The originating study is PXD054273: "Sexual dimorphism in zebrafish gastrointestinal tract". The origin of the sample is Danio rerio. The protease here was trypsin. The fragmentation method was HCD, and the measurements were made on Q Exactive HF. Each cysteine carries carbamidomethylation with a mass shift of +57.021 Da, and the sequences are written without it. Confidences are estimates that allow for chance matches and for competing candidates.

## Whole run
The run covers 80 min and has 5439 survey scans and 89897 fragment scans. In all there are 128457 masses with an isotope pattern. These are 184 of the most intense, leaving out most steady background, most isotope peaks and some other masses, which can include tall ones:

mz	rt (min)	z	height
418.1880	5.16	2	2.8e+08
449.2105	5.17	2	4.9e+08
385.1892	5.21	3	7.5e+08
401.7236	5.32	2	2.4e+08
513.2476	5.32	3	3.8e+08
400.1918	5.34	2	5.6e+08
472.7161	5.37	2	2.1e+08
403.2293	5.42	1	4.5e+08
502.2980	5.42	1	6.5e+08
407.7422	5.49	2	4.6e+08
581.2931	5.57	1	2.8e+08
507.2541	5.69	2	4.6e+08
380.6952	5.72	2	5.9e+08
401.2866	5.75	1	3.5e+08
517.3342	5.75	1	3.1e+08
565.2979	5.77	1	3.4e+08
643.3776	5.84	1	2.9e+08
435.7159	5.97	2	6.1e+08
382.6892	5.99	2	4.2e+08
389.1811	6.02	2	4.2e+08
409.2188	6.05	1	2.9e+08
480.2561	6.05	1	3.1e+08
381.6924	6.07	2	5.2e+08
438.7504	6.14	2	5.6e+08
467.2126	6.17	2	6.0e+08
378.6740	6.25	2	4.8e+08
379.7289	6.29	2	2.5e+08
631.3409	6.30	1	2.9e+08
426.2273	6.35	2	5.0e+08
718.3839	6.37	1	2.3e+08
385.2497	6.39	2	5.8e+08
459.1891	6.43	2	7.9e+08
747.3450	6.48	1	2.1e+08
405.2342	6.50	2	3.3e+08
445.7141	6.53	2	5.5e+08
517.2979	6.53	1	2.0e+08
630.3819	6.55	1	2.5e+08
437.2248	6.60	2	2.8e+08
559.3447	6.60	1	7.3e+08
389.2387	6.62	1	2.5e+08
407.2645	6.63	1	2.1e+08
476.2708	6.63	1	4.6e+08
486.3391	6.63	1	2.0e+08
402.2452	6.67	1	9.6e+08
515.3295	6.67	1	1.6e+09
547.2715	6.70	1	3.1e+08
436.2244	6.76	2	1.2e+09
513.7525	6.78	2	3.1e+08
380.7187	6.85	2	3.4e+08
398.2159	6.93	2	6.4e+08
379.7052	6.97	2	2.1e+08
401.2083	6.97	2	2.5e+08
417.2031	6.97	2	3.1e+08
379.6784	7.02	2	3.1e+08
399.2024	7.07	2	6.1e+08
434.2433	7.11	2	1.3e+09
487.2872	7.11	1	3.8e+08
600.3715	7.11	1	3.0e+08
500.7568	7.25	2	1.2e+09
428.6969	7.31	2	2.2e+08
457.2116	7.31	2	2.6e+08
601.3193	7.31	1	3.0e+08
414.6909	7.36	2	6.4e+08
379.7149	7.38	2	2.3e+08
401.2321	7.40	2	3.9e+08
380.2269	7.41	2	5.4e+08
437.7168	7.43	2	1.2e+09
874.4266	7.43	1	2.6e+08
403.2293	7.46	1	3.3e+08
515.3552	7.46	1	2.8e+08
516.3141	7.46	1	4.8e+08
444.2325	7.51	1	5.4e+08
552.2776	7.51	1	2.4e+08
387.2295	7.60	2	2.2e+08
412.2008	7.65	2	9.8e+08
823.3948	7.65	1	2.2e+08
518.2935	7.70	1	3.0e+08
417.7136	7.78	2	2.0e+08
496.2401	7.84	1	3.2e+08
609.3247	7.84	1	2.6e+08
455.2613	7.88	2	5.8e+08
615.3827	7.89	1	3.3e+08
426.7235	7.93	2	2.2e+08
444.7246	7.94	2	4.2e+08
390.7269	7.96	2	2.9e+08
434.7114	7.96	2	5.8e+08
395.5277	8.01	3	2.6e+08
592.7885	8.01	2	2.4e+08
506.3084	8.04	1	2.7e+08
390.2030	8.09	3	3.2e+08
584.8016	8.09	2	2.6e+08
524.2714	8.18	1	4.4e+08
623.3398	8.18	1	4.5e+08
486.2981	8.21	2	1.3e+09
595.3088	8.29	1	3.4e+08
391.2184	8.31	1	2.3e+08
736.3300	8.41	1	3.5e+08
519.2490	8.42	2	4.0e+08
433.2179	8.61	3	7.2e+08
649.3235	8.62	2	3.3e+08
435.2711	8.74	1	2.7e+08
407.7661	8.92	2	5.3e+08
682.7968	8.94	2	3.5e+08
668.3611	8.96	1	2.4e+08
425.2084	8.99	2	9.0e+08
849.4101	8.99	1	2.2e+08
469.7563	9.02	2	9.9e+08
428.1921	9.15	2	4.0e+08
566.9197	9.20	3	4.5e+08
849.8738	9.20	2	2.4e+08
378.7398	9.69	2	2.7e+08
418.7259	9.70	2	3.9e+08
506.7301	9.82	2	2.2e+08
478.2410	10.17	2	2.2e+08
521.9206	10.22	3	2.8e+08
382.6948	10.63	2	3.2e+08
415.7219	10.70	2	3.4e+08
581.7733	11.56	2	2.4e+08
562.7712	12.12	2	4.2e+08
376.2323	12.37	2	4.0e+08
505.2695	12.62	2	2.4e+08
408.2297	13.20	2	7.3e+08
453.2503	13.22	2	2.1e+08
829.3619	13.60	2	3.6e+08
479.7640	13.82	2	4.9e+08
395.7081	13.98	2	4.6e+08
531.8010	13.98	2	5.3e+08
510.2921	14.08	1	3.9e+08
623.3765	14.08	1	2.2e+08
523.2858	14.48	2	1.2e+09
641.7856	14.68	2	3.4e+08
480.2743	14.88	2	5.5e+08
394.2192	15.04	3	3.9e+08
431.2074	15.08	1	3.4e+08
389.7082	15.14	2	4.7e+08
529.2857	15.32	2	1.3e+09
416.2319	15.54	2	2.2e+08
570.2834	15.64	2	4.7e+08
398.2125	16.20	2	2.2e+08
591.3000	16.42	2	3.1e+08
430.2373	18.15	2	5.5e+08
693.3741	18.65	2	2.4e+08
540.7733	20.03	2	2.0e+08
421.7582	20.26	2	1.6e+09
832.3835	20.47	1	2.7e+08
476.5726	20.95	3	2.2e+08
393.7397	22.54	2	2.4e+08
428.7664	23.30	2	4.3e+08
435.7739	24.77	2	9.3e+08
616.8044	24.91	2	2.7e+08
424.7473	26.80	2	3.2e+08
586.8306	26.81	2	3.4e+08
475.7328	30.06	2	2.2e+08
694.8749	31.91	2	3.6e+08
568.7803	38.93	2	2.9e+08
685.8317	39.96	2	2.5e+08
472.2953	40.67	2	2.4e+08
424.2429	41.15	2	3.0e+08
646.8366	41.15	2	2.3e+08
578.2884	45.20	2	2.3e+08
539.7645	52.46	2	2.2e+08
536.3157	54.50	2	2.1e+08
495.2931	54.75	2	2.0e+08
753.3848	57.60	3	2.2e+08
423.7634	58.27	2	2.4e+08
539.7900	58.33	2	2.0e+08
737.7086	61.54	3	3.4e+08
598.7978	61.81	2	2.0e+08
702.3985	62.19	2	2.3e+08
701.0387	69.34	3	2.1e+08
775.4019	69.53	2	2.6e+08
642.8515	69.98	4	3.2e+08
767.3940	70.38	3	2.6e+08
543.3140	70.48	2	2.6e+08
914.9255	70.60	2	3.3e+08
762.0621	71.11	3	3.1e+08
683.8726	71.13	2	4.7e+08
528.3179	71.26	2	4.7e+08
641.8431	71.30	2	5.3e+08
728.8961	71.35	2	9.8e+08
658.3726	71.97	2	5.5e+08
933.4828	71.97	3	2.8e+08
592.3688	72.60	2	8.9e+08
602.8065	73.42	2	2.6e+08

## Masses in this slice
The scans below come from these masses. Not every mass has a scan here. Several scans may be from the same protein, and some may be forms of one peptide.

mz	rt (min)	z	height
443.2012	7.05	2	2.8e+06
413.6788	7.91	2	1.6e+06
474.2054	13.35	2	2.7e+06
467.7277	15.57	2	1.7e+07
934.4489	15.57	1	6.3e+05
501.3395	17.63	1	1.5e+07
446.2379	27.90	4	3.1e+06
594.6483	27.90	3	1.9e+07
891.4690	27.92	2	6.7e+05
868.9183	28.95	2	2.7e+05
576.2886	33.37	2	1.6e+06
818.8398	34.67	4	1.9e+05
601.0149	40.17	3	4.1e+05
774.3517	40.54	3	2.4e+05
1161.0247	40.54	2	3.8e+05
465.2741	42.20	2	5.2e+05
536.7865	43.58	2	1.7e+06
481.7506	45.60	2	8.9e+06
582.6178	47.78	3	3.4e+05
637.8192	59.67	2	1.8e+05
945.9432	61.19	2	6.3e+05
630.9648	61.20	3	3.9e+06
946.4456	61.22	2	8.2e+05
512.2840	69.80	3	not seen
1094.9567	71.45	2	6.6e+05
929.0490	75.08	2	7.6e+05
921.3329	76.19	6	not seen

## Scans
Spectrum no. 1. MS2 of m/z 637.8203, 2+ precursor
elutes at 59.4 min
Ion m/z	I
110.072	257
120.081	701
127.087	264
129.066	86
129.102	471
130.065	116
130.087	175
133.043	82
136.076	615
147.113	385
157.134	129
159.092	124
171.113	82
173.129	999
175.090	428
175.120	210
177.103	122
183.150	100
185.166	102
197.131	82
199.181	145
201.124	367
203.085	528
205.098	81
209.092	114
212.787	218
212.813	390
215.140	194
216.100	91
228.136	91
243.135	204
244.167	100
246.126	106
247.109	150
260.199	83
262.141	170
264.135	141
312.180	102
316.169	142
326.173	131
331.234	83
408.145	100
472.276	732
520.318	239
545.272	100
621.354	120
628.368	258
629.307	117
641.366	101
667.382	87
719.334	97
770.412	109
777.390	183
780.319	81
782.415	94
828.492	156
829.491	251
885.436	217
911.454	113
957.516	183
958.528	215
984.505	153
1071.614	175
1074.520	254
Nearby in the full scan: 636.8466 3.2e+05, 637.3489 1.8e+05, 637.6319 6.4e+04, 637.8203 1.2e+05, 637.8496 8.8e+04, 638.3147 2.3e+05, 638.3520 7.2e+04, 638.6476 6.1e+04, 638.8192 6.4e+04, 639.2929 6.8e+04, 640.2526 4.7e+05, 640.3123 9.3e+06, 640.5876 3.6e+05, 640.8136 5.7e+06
Rank 1: TVYEDFPLYK, very high, 98%
Ion assignments:
a2+	173.129
immonium F	120.081
immonium Y	136.076
y1-H2O+	129.102
y1+	147.113
b2+	201.124
y8+	1074.520
y4+	520.318
y1-NH3+	130.087
precursor-NH3++	629.307
y7+	911.454
y6+	782.415
y5+	667.382

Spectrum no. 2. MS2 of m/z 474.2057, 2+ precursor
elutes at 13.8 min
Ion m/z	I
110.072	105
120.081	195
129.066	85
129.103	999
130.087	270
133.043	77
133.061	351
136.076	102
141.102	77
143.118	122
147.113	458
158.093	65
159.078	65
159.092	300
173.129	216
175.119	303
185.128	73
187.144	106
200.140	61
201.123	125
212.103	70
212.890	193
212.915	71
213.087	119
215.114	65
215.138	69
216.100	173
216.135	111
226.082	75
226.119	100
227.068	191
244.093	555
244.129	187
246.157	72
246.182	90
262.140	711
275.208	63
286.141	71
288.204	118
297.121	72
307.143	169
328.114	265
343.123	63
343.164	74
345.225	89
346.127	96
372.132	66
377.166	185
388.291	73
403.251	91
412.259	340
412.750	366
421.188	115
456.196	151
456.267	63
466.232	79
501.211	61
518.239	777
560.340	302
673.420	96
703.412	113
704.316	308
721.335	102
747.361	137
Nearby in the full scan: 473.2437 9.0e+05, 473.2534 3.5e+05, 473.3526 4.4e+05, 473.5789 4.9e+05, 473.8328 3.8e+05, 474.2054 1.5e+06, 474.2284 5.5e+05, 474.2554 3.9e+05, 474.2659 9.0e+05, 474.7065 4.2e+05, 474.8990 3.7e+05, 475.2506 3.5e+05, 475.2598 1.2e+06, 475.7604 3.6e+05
Rank 1: DQWPNCK, very high, 98%
Ion assignments:
y1-H2O+	129.103
y4+	518.239
b2+	244.093
y1+	147.113
y5+	704.316
immonium W	159.092
y1-NH3+	130.087
b2-NH3+	227.068
a2+	216.100
y2+	307.143
y3+	421.188
immonium C(cam)	133.043
b2-H2O+	226.082
internal PNC	372.132
y4-NH3+	501.211

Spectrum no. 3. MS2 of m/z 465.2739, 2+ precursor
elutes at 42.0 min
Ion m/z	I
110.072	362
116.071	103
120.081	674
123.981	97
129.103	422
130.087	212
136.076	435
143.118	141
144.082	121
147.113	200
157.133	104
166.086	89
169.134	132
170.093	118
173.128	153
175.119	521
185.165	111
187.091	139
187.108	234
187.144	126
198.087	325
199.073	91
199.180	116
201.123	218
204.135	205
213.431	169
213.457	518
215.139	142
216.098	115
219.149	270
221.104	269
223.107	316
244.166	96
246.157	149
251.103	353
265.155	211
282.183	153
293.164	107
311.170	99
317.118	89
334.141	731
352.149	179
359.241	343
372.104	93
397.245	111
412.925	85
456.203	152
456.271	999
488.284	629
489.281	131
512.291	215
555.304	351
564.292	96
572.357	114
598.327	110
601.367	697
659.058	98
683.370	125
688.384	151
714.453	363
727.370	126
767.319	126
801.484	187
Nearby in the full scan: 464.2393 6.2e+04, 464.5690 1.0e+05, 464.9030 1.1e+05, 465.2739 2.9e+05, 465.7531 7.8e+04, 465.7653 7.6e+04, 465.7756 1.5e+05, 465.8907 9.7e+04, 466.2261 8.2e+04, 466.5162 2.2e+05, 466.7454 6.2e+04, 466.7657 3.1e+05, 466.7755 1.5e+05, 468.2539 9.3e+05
Rank 1: QSILELAR, very high, 99%
Ion assignments:
precursor-H2O++	456.271
y5+	601.367
y4+	488.284
y1+	175.119
y6+	714.453
y3+	359.241
b2-H2O+	198.087
y7+	801.484
y2+	246.157
b2+	216.098
b3-H2O+	311.170
b2-NH3+	199.073

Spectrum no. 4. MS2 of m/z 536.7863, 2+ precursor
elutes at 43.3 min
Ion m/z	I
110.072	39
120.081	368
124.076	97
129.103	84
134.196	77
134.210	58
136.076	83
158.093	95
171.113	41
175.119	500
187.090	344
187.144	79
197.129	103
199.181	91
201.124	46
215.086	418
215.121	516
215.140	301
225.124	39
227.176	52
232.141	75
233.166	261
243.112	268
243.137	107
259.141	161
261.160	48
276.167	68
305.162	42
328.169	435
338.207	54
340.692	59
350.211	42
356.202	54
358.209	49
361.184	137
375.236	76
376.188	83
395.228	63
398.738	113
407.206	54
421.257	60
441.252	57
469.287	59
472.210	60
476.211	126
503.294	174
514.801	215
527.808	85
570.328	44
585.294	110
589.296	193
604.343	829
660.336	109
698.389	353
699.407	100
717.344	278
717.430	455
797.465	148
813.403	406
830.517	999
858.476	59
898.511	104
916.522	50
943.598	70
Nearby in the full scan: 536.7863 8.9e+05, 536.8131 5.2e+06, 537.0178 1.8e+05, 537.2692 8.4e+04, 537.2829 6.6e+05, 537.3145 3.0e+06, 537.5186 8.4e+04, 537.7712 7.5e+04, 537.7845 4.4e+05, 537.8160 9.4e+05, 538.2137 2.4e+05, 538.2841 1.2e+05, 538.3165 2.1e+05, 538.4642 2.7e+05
Rank 1: ELLGALDEGR, very high, 99%
Ion assignments:
y1+	175.119
a2+	215.140
y5+	589.296
y3+	361.184
y4+	476.211
y6+	660.336
b2+	243.137
y1-NH3+	158.093
y2+	232.141
b4-H2O+	395.228
b3-H2O+	338.207
y8-NH3++	407.206
b2-H2O+	225.124
Apparently also in the isolation window: FIDILCHR (2+), giving b2+ 261.160, b3+ 376.188, y3+ 472.210, y4+ 585.294, y6+ 813.403

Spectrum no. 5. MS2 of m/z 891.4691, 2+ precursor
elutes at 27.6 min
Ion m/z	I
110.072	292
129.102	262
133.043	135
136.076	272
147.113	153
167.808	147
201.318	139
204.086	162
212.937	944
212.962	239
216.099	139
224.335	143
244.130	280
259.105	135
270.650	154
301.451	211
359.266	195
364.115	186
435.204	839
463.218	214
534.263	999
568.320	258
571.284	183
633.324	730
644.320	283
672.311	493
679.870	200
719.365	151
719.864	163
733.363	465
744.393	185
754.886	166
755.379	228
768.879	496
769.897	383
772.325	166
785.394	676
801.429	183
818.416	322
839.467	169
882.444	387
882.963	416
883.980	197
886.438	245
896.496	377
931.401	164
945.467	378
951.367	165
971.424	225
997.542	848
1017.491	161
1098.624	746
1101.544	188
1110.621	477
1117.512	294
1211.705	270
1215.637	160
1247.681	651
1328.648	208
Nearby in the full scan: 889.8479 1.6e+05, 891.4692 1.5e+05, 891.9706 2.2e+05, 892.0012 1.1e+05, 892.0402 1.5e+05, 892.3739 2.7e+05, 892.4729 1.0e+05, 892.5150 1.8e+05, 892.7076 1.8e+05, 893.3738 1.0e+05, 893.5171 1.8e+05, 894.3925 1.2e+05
Rank 1: SGVYQHLTGSALGGHAVK, very high, 99%
Ion assignments:
y11+	997.542
b7+	785.394
y13+	1247.681
b16++	768.879
b6+	672.311
y12+	1110.621
b15++	733.363
precursor-NH3++	882.963
y10+	896.496
b17++	818.416
immonium H	110.072
b3+	244.130
immonium Y	136.076
y1-H2O+	129.102
y6+	568.320
b8+	886.438
b14+	1328.648
y14-NH3++	679.870
b11+	1101.544
y9+	839.467
y1+	147.113
internal GSA	216.099

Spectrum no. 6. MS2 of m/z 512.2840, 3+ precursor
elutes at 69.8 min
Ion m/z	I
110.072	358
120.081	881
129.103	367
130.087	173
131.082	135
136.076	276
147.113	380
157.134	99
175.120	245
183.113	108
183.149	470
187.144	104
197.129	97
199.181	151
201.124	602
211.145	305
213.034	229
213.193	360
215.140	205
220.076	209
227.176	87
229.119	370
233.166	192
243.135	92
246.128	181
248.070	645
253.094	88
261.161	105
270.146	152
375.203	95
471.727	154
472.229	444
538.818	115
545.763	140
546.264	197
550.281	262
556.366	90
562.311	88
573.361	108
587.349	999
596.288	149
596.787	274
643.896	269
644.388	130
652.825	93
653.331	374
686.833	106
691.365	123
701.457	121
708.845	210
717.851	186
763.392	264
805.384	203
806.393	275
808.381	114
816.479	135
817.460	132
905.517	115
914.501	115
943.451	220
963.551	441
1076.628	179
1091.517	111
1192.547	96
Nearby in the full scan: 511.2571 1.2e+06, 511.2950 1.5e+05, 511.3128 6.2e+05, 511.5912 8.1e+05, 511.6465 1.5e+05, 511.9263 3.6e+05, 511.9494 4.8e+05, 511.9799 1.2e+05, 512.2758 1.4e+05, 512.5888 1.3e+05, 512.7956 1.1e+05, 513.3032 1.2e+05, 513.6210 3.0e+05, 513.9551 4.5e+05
Rank 1: SCLPLFDKAELLK isolated at M+1, very high, 99%
Ion assignments:
y10++	587.349
immonium F	120.081
b2+	248.070
y8+	963.551
y1+	147.113
y1-H2O+	129.103
y11++	643.896
a2+	220.076
y9+	1076.628
y1-NH3+	130.087
y7+	816.479
y6+	701.457
y9++	538.818
y5+	573.361
y3++	187.144

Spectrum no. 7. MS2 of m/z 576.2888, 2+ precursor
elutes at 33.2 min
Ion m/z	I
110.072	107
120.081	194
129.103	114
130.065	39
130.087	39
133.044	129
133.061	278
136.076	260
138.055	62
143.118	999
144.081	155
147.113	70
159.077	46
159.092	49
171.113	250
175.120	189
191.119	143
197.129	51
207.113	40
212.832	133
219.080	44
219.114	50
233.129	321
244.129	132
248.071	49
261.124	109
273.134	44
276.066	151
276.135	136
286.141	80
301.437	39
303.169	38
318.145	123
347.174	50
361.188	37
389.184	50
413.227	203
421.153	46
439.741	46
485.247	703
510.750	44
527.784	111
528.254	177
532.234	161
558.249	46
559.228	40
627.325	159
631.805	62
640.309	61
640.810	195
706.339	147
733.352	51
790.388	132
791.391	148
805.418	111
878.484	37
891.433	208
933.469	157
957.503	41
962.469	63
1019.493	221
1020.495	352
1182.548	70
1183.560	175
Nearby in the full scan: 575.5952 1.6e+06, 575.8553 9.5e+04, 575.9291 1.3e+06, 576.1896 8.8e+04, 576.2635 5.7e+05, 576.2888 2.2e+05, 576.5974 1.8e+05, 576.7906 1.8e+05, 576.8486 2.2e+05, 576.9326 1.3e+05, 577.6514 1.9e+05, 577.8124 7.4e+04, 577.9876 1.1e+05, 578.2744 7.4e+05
Rank 1: AFGAVESISDR, moderate, 70%; alternatively another sequence or form, very low, 30%
Ion assignments:
immonium F	120.081
y1+	175.120
y9+	933.469
y6+	706.339
a2+	191.119
b3+	276.135
b4+	347.174
b2+	219.114

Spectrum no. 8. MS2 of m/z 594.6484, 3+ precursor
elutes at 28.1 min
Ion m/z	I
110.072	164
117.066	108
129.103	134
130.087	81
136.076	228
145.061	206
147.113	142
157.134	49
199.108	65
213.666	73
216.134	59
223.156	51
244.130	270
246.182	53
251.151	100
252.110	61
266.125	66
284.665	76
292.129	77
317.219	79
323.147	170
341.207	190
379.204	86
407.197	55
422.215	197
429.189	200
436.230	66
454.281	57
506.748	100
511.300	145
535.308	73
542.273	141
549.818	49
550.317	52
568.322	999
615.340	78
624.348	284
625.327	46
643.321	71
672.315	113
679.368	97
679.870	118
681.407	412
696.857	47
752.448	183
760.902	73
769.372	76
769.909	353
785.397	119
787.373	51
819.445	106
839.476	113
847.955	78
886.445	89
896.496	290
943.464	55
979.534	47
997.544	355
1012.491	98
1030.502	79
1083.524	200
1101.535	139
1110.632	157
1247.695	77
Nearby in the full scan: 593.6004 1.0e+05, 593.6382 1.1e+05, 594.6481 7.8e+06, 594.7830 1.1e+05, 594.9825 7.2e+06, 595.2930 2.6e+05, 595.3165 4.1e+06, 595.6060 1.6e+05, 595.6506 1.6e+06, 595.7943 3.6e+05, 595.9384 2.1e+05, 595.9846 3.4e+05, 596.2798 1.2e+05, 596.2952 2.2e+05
The same neutral mass as scan 5, at another charge. The peaks in common include scan 5's b11+, y1+, y6+, y9+, y10+, y11+, y12+ and y13+.
Rank 1: SGVYQHLTGSALGGHAVK, very high, 99%
Ion assignments:
y6+	568.322
y7+	681.407
y11+	997.544
y15++	769.909
y10+	896.496
y13++	624.348
b3+	244.130
immonium Y	136.076
b2+	145.061
internal YQH	429.189
b11-H2O+	1083.524
y7++	341.207
y8+	752.448
internal GGHA	323.147
immonium H	110.072
y12+	1110.632
y5+	511.300
y1+	147.113
internal YQHL	542.273
b11+	1101.535
y1-H2O+	129.103
b7+	785.397
y14-NH3++	679.870
y9+	839.476
b6+	672.315
a2+	117.066
y16++	819.445
b10-H2O++	506.748
internal HL	251.151
b10-H2O+	1012.491
y14-H2O++	679.368
b8+	886.445
y1-NH3+	130.087
y3+	317.219
b10+	1030.502
y13-H2O++	615.340
y17++	847.955
internal YQ	292.129
y13+	1247.695
y6++	284.665
y15-H2O++	760.902
internal QH	266.125
internal GGH	252.110
a3+	216.134
y4+	454.281
b9+	943.464
b4+	407.197
y2+	246.182
internal HL-CO	223.156
y11-H2O+	979.534

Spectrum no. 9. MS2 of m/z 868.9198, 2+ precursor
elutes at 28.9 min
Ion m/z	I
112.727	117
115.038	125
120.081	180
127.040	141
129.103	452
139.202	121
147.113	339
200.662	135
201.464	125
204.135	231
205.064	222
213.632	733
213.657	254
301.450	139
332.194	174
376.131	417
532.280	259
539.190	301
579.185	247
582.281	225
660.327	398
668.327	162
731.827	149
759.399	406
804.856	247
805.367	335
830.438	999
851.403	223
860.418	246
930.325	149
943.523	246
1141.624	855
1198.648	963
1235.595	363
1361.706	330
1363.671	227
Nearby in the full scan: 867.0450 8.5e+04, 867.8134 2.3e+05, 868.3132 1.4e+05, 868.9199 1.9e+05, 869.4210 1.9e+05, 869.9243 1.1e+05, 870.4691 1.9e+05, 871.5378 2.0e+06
Rank 1: M(ox)GGNYGPTIAVQNEAAK, very high, 99%
Ion assignments:
y8+	830.438
y12+	1198.648
y11+	1141.624
y1-H2O+	129.103
b4+	376.131
y7+	759.399
y6+	660.327
y1+	147.113
y13+	1361.706
b5+	539.190
y5+	532.280
b6-NH3+	579.185
precursor-NH3++	860.418
y9+	943.523
b2+	205.064

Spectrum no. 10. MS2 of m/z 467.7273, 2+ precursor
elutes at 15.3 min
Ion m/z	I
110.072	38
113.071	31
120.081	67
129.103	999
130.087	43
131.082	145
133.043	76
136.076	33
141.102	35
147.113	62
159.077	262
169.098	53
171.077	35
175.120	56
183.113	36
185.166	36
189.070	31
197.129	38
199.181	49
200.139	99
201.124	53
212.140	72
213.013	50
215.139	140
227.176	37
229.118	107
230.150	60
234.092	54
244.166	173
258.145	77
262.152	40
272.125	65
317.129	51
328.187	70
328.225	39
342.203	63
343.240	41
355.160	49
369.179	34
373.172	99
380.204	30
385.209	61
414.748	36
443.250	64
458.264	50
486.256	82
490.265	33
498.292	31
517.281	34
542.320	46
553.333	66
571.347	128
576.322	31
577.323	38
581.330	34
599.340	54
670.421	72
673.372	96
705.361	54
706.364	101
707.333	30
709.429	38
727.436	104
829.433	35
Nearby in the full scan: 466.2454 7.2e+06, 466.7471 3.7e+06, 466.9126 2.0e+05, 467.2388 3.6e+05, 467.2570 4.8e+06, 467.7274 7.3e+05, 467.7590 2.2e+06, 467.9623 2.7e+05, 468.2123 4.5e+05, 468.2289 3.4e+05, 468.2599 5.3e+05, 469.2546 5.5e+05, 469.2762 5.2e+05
Rank 1: CTGVCIPK, high, 90%
Ion assignments:
y1-H2O+	129.103
y2+	244.166
y6+	673.372
a1+	133.043
y1+	147.113
a2+	234.092
y1-NH3+	130.087
y4+	517.281

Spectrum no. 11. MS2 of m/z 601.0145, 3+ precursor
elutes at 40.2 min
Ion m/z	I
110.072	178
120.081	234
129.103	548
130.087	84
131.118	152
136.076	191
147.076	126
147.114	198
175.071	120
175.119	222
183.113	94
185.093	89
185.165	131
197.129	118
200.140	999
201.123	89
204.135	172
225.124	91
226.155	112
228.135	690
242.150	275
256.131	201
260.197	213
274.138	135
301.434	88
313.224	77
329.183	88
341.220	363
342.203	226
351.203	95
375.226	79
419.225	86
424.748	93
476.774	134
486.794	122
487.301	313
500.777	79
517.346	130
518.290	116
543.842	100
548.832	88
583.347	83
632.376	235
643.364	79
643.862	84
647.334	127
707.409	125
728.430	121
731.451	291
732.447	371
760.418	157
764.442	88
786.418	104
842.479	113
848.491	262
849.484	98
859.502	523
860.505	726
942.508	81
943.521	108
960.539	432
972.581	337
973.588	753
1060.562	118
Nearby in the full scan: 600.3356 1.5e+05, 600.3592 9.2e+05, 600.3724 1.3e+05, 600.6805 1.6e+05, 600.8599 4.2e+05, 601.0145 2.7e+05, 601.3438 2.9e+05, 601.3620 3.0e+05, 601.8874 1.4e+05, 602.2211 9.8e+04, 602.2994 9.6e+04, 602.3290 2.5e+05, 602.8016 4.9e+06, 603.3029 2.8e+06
Rank 1: SSVLKPKPDPSTLVFGK isolated at M+1, very high, 99%
Ion assignments:
y1-H2O+	129.103
y8+	848.491
immonium F	120.081
b3-H2O+	256.131
y1+	147.114
y2+	204.135
b3+	274.138
b9++	476.774
a2+	147.076
y13++	707.409
b2+	175.071
y10+	1060.562
y3+	351.203
y8++	424.748
y12++ isotope	643.862
y1-NH3+	130.087
y12++	643.364

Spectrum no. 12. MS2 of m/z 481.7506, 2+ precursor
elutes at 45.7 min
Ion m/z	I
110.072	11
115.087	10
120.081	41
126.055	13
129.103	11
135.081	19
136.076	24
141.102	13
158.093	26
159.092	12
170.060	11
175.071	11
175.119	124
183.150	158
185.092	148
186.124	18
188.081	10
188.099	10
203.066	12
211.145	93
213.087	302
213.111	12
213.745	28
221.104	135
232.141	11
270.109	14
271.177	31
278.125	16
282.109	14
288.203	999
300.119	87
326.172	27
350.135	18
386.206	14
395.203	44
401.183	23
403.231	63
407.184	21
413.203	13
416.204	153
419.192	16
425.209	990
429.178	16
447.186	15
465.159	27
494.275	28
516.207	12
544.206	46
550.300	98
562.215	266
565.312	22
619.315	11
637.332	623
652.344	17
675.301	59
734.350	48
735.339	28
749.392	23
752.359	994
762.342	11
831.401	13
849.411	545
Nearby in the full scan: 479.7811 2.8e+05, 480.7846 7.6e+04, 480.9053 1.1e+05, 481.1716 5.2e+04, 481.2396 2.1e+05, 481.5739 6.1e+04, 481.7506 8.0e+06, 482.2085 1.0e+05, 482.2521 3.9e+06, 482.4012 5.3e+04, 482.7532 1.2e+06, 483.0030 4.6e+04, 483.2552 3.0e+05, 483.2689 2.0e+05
Rank 1: LPDSFDLR, very high, 99%
Ion assignments:
y2+	288.203
y6+	752.359
y7++	425.209
y5+	637.332
y7+	849.411
internal PD	213.087
internal PDSFD	562.215
a2+	183.150
y7-H2O++	416.204
internal PD-CO	185.092
y1+	175.119
y4+	550.300
b2+	211.145
internal PDS	300.119
y3+	403.231
b6+	675.301
y6-H2O+	734.350
immonium F	120.081
y2-NH3+	271.177
y6-NH3+	735.339
internal DSFD	465.159
b3+	326.172
y1-NH3+	158.093
internal DSF	350.135
internal PDSF	447.186
internal PDS-H2O	282.109
y3-NH3+	386.206
y7-H2O+	831.401
b4+	413.203
internal DS	203.066
y5-H2O+	619.315
internal DS-CO	175.071

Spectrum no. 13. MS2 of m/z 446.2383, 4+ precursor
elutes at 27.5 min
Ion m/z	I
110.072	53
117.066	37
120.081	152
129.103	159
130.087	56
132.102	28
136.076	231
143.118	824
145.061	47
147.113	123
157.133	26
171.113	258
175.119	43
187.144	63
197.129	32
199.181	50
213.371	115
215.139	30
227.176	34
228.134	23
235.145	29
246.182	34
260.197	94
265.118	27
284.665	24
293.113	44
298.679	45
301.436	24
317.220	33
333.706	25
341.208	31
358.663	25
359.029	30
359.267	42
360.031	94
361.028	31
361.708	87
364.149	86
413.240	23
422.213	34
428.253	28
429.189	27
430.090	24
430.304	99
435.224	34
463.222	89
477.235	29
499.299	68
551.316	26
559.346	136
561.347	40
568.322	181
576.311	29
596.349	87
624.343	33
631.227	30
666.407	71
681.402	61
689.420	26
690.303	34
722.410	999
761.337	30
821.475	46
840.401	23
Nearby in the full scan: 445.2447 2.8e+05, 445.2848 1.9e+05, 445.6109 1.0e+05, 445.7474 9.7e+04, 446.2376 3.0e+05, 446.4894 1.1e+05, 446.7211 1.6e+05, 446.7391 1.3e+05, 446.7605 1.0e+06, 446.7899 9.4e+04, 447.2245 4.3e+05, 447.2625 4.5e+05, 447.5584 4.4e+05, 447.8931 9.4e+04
The same neutral mass as scan 8, at another charge. The peaks in common include that scan's y1+, y2+, y3+, y6+, y6++, y7+, y7++ and y13++.
Rank 1: SGVYQHLTGSALGGHAVK, high, 90%
Ion assignments:
immonium Y	136.076
y6+	568.322
y1-H2O+	129.103
y1+	147.113
b9-H2O++	463.222
y7+	681.402
y1-NH3+	130.087
immonium H	110.072
b2+	145.061
y9-H2O+	821.475
a2+	117.066
y2+	246.182
y3+	317.220
y13++	624.343
y7++	341.208
y6++	284.665

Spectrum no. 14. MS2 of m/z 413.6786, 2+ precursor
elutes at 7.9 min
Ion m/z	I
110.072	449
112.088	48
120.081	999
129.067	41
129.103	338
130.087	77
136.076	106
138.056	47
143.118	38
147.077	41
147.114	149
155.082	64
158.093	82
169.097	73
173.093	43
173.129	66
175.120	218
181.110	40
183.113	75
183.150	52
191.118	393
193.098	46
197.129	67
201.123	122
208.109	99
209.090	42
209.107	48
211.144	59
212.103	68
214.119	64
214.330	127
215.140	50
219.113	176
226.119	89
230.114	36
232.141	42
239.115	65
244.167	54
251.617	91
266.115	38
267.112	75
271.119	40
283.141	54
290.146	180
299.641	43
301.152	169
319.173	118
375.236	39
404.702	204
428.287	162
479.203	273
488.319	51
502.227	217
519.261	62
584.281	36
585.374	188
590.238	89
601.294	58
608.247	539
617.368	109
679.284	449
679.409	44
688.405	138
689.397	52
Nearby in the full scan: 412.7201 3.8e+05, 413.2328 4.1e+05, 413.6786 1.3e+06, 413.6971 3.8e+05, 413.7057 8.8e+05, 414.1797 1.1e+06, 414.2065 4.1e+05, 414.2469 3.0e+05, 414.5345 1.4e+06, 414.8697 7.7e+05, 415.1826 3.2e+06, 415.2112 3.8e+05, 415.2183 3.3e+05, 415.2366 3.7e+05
Rank 1: FAECSGR, very high, 99%
Ion assignments:
immonium F	120.081
y5+	608.247
y6+	679.284
a2+	191.118
y4+	479.203
y1+	175.120
b2+	219.113
y3+	319.173
y5-H2O+	590.238
y1-NH3+	158.093
immonium R-NH3	112.088
y2+	232.141

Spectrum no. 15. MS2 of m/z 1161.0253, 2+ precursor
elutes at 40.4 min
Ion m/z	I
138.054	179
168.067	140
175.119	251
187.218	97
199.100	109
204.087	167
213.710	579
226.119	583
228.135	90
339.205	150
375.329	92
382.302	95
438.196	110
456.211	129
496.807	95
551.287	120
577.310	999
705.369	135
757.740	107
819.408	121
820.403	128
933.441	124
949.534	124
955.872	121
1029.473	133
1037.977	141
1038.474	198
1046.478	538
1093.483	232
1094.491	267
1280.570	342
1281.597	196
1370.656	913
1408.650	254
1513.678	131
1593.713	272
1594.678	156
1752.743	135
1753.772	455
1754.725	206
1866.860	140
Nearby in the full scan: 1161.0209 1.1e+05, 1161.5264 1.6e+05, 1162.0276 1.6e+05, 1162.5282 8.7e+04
Rank 1: ETPQICGQNSICNNQPGTFR, high, 90%
Ion assignments:
y5+	577.310
y9+ isotope	1094.491
y1+	175.119
y9+	1093.483
internal PQI	339.205
y6+	705.369
y15+	1752.743
b4+	456.211
y8+	933.441
y7+	819.408
b5-H2O+	551.287
b4-H2O+	438.196

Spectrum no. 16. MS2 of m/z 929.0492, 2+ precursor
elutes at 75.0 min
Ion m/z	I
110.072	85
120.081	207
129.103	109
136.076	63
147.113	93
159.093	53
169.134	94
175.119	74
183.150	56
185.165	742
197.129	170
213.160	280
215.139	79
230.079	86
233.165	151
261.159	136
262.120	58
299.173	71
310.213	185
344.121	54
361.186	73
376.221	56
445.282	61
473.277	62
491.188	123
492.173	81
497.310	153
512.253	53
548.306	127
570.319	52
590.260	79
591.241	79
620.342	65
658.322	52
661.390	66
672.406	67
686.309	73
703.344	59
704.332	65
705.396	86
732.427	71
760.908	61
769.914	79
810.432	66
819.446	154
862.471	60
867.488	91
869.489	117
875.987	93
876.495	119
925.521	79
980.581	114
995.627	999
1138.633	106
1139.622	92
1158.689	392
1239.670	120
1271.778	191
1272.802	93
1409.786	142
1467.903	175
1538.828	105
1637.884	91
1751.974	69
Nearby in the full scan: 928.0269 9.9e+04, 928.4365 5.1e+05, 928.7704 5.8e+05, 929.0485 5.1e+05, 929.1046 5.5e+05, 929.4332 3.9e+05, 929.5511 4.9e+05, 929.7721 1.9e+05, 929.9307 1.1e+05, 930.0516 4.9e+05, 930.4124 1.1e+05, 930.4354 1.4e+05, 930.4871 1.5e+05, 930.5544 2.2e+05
Rank 1: FLEPVLYPIISPIISR, high, 90%
Ion assignments:
y9+	995.627
y10+	1158.689
immonium F	120.081
y11+	1271.778
internal PVL	310.213
y13+	1467.903
a2+	233.165
b2+	261.159
y1+	175.119
y6+	672.406
immonium Y	136.076
internal PVLY	473.277
b7+	862.471

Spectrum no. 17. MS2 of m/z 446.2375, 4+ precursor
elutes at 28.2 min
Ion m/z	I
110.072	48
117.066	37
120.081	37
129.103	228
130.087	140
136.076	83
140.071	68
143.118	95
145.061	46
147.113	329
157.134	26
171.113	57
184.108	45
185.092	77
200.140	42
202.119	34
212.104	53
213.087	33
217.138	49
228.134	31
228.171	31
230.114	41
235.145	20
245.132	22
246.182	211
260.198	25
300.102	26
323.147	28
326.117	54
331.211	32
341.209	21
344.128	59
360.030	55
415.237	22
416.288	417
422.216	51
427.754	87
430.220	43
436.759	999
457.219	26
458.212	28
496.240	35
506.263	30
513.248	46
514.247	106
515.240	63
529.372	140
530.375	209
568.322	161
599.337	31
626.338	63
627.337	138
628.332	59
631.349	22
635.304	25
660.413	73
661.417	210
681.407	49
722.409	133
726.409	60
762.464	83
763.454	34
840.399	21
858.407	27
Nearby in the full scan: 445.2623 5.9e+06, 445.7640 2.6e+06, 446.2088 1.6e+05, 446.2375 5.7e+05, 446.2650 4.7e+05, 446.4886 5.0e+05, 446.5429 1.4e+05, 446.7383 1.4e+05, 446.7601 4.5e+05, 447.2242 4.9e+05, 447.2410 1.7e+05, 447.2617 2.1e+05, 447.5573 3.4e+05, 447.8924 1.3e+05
Same neutral mass as scan 8, in a different charge state and at about the same time. Recurring here: scan 8's b2+, y1+, y2+, y6+, y7+ and y7++.
Rank 1: SGVYQHLTGSALGGHAVK, high, 90%
Ion assignments:
y1+	147.113
y1-H2O+	129.103
y2+	246.182
y6+	568.322
y1-NH3+	130.087
immonium Y	136.076
y7+	681.407
immonium H	110.072
b2+	145.061
a2+	117.066
y2-H2O+	228.171
y7++	341.209

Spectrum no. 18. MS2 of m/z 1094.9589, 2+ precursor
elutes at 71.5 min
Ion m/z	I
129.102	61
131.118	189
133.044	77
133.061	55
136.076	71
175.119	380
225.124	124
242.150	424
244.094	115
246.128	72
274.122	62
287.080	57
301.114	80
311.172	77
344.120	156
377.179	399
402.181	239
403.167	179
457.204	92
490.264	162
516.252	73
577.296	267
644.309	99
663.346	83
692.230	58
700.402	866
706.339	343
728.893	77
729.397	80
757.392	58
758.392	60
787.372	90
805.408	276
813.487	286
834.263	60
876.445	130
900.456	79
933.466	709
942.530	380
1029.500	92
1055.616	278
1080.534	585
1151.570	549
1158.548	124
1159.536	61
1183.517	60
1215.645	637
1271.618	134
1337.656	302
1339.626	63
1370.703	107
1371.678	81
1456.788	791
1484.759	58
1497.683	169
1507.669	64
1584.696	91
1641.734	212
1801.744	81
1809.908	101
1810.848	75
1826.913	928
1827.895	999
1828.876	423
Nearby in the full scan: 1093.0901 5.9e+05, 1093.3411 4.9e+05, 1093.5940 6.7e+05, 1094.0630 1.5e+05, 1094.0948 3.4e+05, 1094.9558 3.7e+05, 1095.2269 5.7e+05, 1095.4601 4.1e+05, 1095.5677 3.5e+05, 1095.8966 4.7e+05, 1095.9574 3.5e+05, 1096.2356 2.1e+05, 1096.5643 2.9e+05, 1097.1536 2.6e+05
Rank 1: DQGSCGSCWAFGAVESISDR, very high, 99%
Ion assignments:
y9+	933.466
y10+	1080.534
y11+	1151.570
y3+	377.179
y1+	175.119
y6+	706.339
y12+	1337.656
y7+	805.408
y5+	577.296
y15+	1641.734
y13+	1497.683
y4+	490.264
y8+	876.445
b2+	244.094
b3+	301.114
immonium C(cam)	133.044
b7+	692.230

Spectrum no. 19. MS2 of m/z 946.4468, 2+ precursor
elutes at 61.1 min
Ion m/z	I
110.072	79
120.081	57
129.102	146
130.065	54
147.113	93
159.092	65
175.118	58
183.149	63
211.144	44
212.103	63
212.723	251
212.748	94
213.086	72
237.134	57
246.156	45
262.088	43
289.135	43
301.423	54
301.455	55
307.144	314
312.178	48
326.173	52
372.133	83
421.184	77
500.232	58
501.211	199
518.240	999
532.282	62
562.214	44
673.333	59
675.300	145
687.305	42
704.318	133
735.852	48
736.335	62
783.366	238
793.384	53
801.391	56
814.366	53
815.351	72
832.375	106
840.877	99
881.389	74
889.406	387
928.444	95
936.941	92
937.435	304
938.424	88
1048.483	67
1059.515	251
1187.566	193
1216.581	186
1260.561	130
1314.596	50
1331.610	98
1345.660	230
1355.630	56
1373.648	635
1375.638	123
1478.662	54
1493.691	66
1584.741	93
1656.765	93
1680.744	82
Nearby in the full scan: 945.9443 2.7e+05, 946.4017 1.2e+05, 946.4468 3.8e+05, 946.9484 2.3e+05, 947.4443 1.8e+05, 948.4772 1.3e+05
Rank 1: LPDSFDLRDQWPNCK isolated at M+1, very high, 99%
Ion assignments:
y4+	518.240
b11+	1373.648
y14++	889.406
y2+	307.144
precursor-NH3++	937.435
b9+	1059.515
y12++	783.366
a11+	1345.660
y4-NH3+	501.211
b10+	1187.566
y9+	1216.581
y1-H2O+	129.102
b6+	675.300
y5+	704.318
y6+	832.375
y13++	840.877
y10+	1331.610
b13+	1584.741
y1+	147.113
precursor-H2O++	936.941
internal PNC	372.133
y13+	1680.744
y3+	421.184
internal PD	213.086
y6-NH3+	815.351
immonium W	159.092
internal PN	212.103
a2+	183.149
y4-H2O+	500.232
immonium F	120.081
b11-H2O+	1355.630
y11+	1478.662
b3+	326.173
y10-NH3+	1314.596
b12++	735.852
internal PDSFD	562.214
b2+	211.144
y2-H2O+	289.135
y5-NH3+	687.305

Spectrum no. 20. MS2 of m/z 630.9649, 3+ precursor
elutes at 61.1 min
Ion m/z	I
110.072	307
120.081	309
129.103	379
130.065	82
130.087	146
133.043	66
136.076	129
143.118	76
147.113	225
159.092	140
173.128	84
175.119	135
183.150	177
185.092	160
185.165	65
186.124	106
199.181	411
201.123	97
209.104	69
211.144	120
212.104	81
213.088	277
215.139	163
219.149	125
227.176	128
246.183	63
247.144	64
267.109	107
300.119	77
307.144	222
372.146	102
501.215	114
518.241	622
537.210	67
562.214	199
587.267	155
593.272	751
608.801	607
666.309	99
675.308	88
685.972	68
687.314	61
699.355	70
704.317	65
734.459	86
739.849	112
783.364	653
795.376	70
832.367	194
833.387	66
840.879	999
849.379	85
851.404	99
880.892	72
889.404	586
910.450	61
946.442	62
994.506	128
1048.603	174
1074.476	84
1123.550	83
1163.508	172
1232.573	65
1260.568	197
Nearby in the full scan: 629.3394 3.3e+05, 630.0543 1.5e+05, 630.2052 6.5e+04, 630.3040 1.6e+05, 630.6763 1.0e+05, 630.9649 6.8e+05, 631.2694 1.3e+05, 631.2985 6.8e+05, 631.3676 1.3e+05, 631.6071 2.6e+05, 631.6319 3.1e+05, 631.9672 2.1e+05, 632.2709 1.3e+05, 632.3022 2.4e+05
Against scan 2, this peptide measures about 943.48 Da heavier. Recurring here: scan 2's y1+, y2+, y4+ and y5+.
Rank 1: LPDSFDLRDQWPNCK, very high, 99%
Ion assignments:
y13++	840.879
y14+++	593.272
y12++	783.364
y4+	518.241
y9++	608.801
y14++	889.404
y1-H2O+	129.103
immonium F	120.081
internal PD	213.088
y1+	147.113
y2+	307.144
internal PDSFD	562.214
a2+	183.150
internal PD-CO	185.092
y1-NH3+	130.087
immonium W	159.092
b2+	211.144
y4-NH3+	501.215
y11++	739.849
y10++	666.309
internal PN	212.104
internal PDS	300.119
y14-NH3++	880.892
immonium C(cam)	133.043
y5+	704.317

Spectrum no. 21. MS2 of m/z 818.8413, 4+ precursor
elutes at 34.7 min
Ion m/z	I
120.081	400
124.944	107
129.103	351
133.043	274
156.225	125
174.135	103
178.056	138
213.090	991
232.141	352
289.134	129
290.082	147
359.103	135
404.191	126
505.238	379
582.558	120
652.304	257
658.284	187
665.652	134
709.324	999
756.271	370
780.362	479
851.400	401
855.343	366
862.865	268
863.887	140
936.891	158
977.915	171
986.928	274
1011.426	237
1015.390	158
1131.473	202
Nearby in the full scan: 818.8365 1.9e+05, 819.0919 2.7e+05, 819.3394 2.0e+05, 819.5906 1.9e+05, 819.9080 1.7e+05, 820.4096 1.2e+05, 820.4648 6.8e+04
Rank 1: HGCDTNAVCKPGQGNQFTCECAAGFTGDGR, high, 90%
Ion assignments:
y7+	709.324
y8+	780.362
y9+	851.400
immonium F	120.081
y5+	505.238
b7+	756.271
b8+	855.343
y2+	232.141
b18++	986.928
immonium C(cam)	133.043
b16++	862.865
y6+	652.304
y10+	1011.426
b20++	1131.473
b18+++	658.284
b18-H2O++	977.915
internal CE	290.082
internal CK	289.134
y4+	404.191

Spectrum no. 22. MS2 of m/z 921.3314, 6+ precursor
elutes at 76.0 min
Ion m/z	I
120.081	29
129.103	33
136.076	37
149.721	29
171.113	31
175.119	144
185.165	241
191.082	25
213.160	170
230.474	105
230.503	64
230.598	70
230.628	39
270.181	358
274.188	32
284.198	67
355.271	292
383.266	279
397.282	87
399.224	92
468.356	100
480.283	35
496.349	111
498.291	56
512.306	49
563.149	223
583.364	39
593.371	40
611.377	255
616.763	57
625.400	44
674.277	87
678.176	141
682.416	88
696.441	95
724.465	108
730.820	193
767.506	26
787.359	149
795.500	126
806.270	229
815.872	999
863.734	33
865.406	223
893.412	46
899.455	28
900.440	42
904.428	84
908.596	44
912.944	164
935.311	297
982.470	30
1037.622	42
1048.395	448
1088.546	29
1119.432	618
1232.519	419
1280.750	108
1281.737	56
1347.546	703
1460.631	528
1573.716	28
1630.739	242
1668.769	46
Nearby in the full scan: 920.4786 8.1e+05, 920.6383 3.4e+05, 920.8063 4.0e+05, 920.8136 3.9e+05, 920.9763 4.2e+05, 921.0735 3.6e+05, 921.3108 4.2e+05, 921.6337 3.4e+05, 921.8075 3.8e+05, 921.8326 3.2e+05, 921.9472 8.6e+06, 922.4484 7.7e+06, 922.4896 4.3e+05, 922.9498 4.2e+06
Rank 1: unassigned

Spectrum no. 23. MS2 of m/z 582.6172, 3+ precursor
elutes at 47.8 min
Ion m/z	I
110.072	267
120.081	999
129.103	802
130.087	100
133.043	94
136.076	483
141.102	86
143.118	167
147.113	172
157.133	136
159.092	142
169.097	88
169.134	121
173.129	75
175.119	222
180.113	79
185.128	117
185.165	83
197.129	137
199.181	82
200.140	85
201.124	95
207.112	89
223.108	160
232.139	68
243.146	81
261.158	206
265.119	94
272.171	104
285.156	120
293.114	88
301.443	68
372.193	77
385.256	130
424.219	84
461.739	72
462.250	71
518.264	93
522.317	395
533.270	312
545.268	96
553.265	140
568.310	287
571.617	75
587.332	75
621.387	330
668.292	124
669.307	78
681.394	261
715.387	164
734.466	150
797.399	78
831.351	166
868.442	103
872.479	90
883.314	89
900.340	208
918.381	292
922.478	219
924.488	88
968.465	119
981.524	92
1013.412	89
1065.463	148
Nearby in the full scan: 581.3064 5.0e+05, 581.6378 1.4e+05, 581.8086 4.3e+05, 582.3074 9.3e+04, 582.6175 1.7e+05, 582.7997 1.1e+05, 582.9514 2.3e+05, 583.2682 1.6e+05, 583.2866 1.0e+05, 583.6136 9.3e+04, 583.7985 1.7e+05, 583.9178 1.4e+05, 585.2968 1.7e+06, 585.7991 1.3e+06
Rank 1: NKEPVLFSYDEYNK, very high, 99%
Ion assignments:
immonium F	120.081
y1-H2O+	129.103
immonium Y	136.076
y7+	918.381
b5+	568.310
b6+	681.394
y2+	261.158
y1+	147.113
y6+	831.351
y8+	1065.463
y4+	553.265
y5+	668.292
y1-NH3+	130.087
y3+	424.219
b2+	243.146
b3+	372.193

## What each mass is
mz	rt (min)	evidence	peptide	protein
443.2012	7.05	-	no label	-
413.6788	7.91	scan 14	FAECSGR	nid1a
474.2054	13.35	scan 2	DQWPNCK	ctsbb
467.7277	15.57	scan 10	CTGVCIPK	ctsbb
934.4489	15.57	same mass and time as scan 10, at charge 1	CTGVCIPK	ctsbb
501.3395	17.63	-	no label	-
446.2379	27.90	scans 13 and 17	SGVYQHLTGSALGGHAVK	ctsbb
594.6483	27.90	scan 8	SGVYQHLTGSALGGHAVK	ctsbb
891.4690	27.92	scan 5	SGVYQHLTGSALGGHAVK	ctsbb
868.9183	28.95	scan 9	M(ox)GGNYGPTIAVQNEAAK	bcat2
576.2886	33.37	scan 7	AFGAVESISDR (uncertain)	ctsbb, if the peptide is right
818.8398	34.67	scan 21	HGCDTNAVCKPGQGNQFTCECAAGFTGDGR	nid1a
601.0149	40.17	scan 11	SSVLKPKPDPSTLVFGK isolated at M+1	bcat2
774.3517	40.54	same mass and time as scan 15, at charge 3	ETPQICGQNSICNNQPGTFR	nid1a
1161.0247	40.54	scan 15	ETPQICGQNSICNNQPGTFR	nid1a
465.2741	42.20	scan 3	QSILELAR	a variant or close relative of bcat2
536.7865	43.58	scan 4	ELLGALDEGR	bcat2
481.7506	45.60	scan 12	LPDSFDLR	ctsbb
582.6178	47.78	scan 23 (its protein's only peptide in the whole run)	NKEPVLFSYDEYNK	col10a1b (rests on one peptide)
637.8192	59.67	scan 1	TVYEDFPLYK	ctsbb
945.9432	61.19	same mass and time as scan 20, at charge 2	LPDSFDLRDQWPNCK	ctsbb
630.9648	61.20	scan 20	LPDSFDLRDQWPNCK	ctsbb
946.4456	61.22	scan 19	LPDSFDLRDQWPNCK isolated at M+1	ctsbb
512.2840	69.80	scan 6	SCLPLFDKAELLK isolated at M+1	bcat2
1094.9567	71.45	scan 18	DQGSCGSCWAFGAVESISDR	ctsbb
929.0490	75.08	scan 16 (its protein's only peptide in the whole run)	FLEPVLYPIISPIISR	UPF0729 protein C18orf32 homolog (P0C8Y2) (rests on one peptide)
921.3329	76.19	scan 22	no label	-

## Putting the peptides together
- Scans 1, 2, 5, 8, 10, 12, 13, 17, 18, 19 and 20: 7 peptides of Cathepsin B (ctsbb, A4FUN3). These scans cover residues 75-89, 96-115, 201-208 and 248-275 of its 326 residues. Scan 7 may belong here too.
- Scans 3, 4, 6, 9 and 11: 5 peptides of Branched-chain-amino-acid aminotransferase, mitochondrial isoform X1 (bcat2, A0AC58ILX1) or of its close relatives.
- Scans 14, 15 and 21: 3 peptides of Nidogen 1a (nid1a, F1RAG3). These scans cover residues 348-354, 611-640 and 650-669 of its 1175 residues.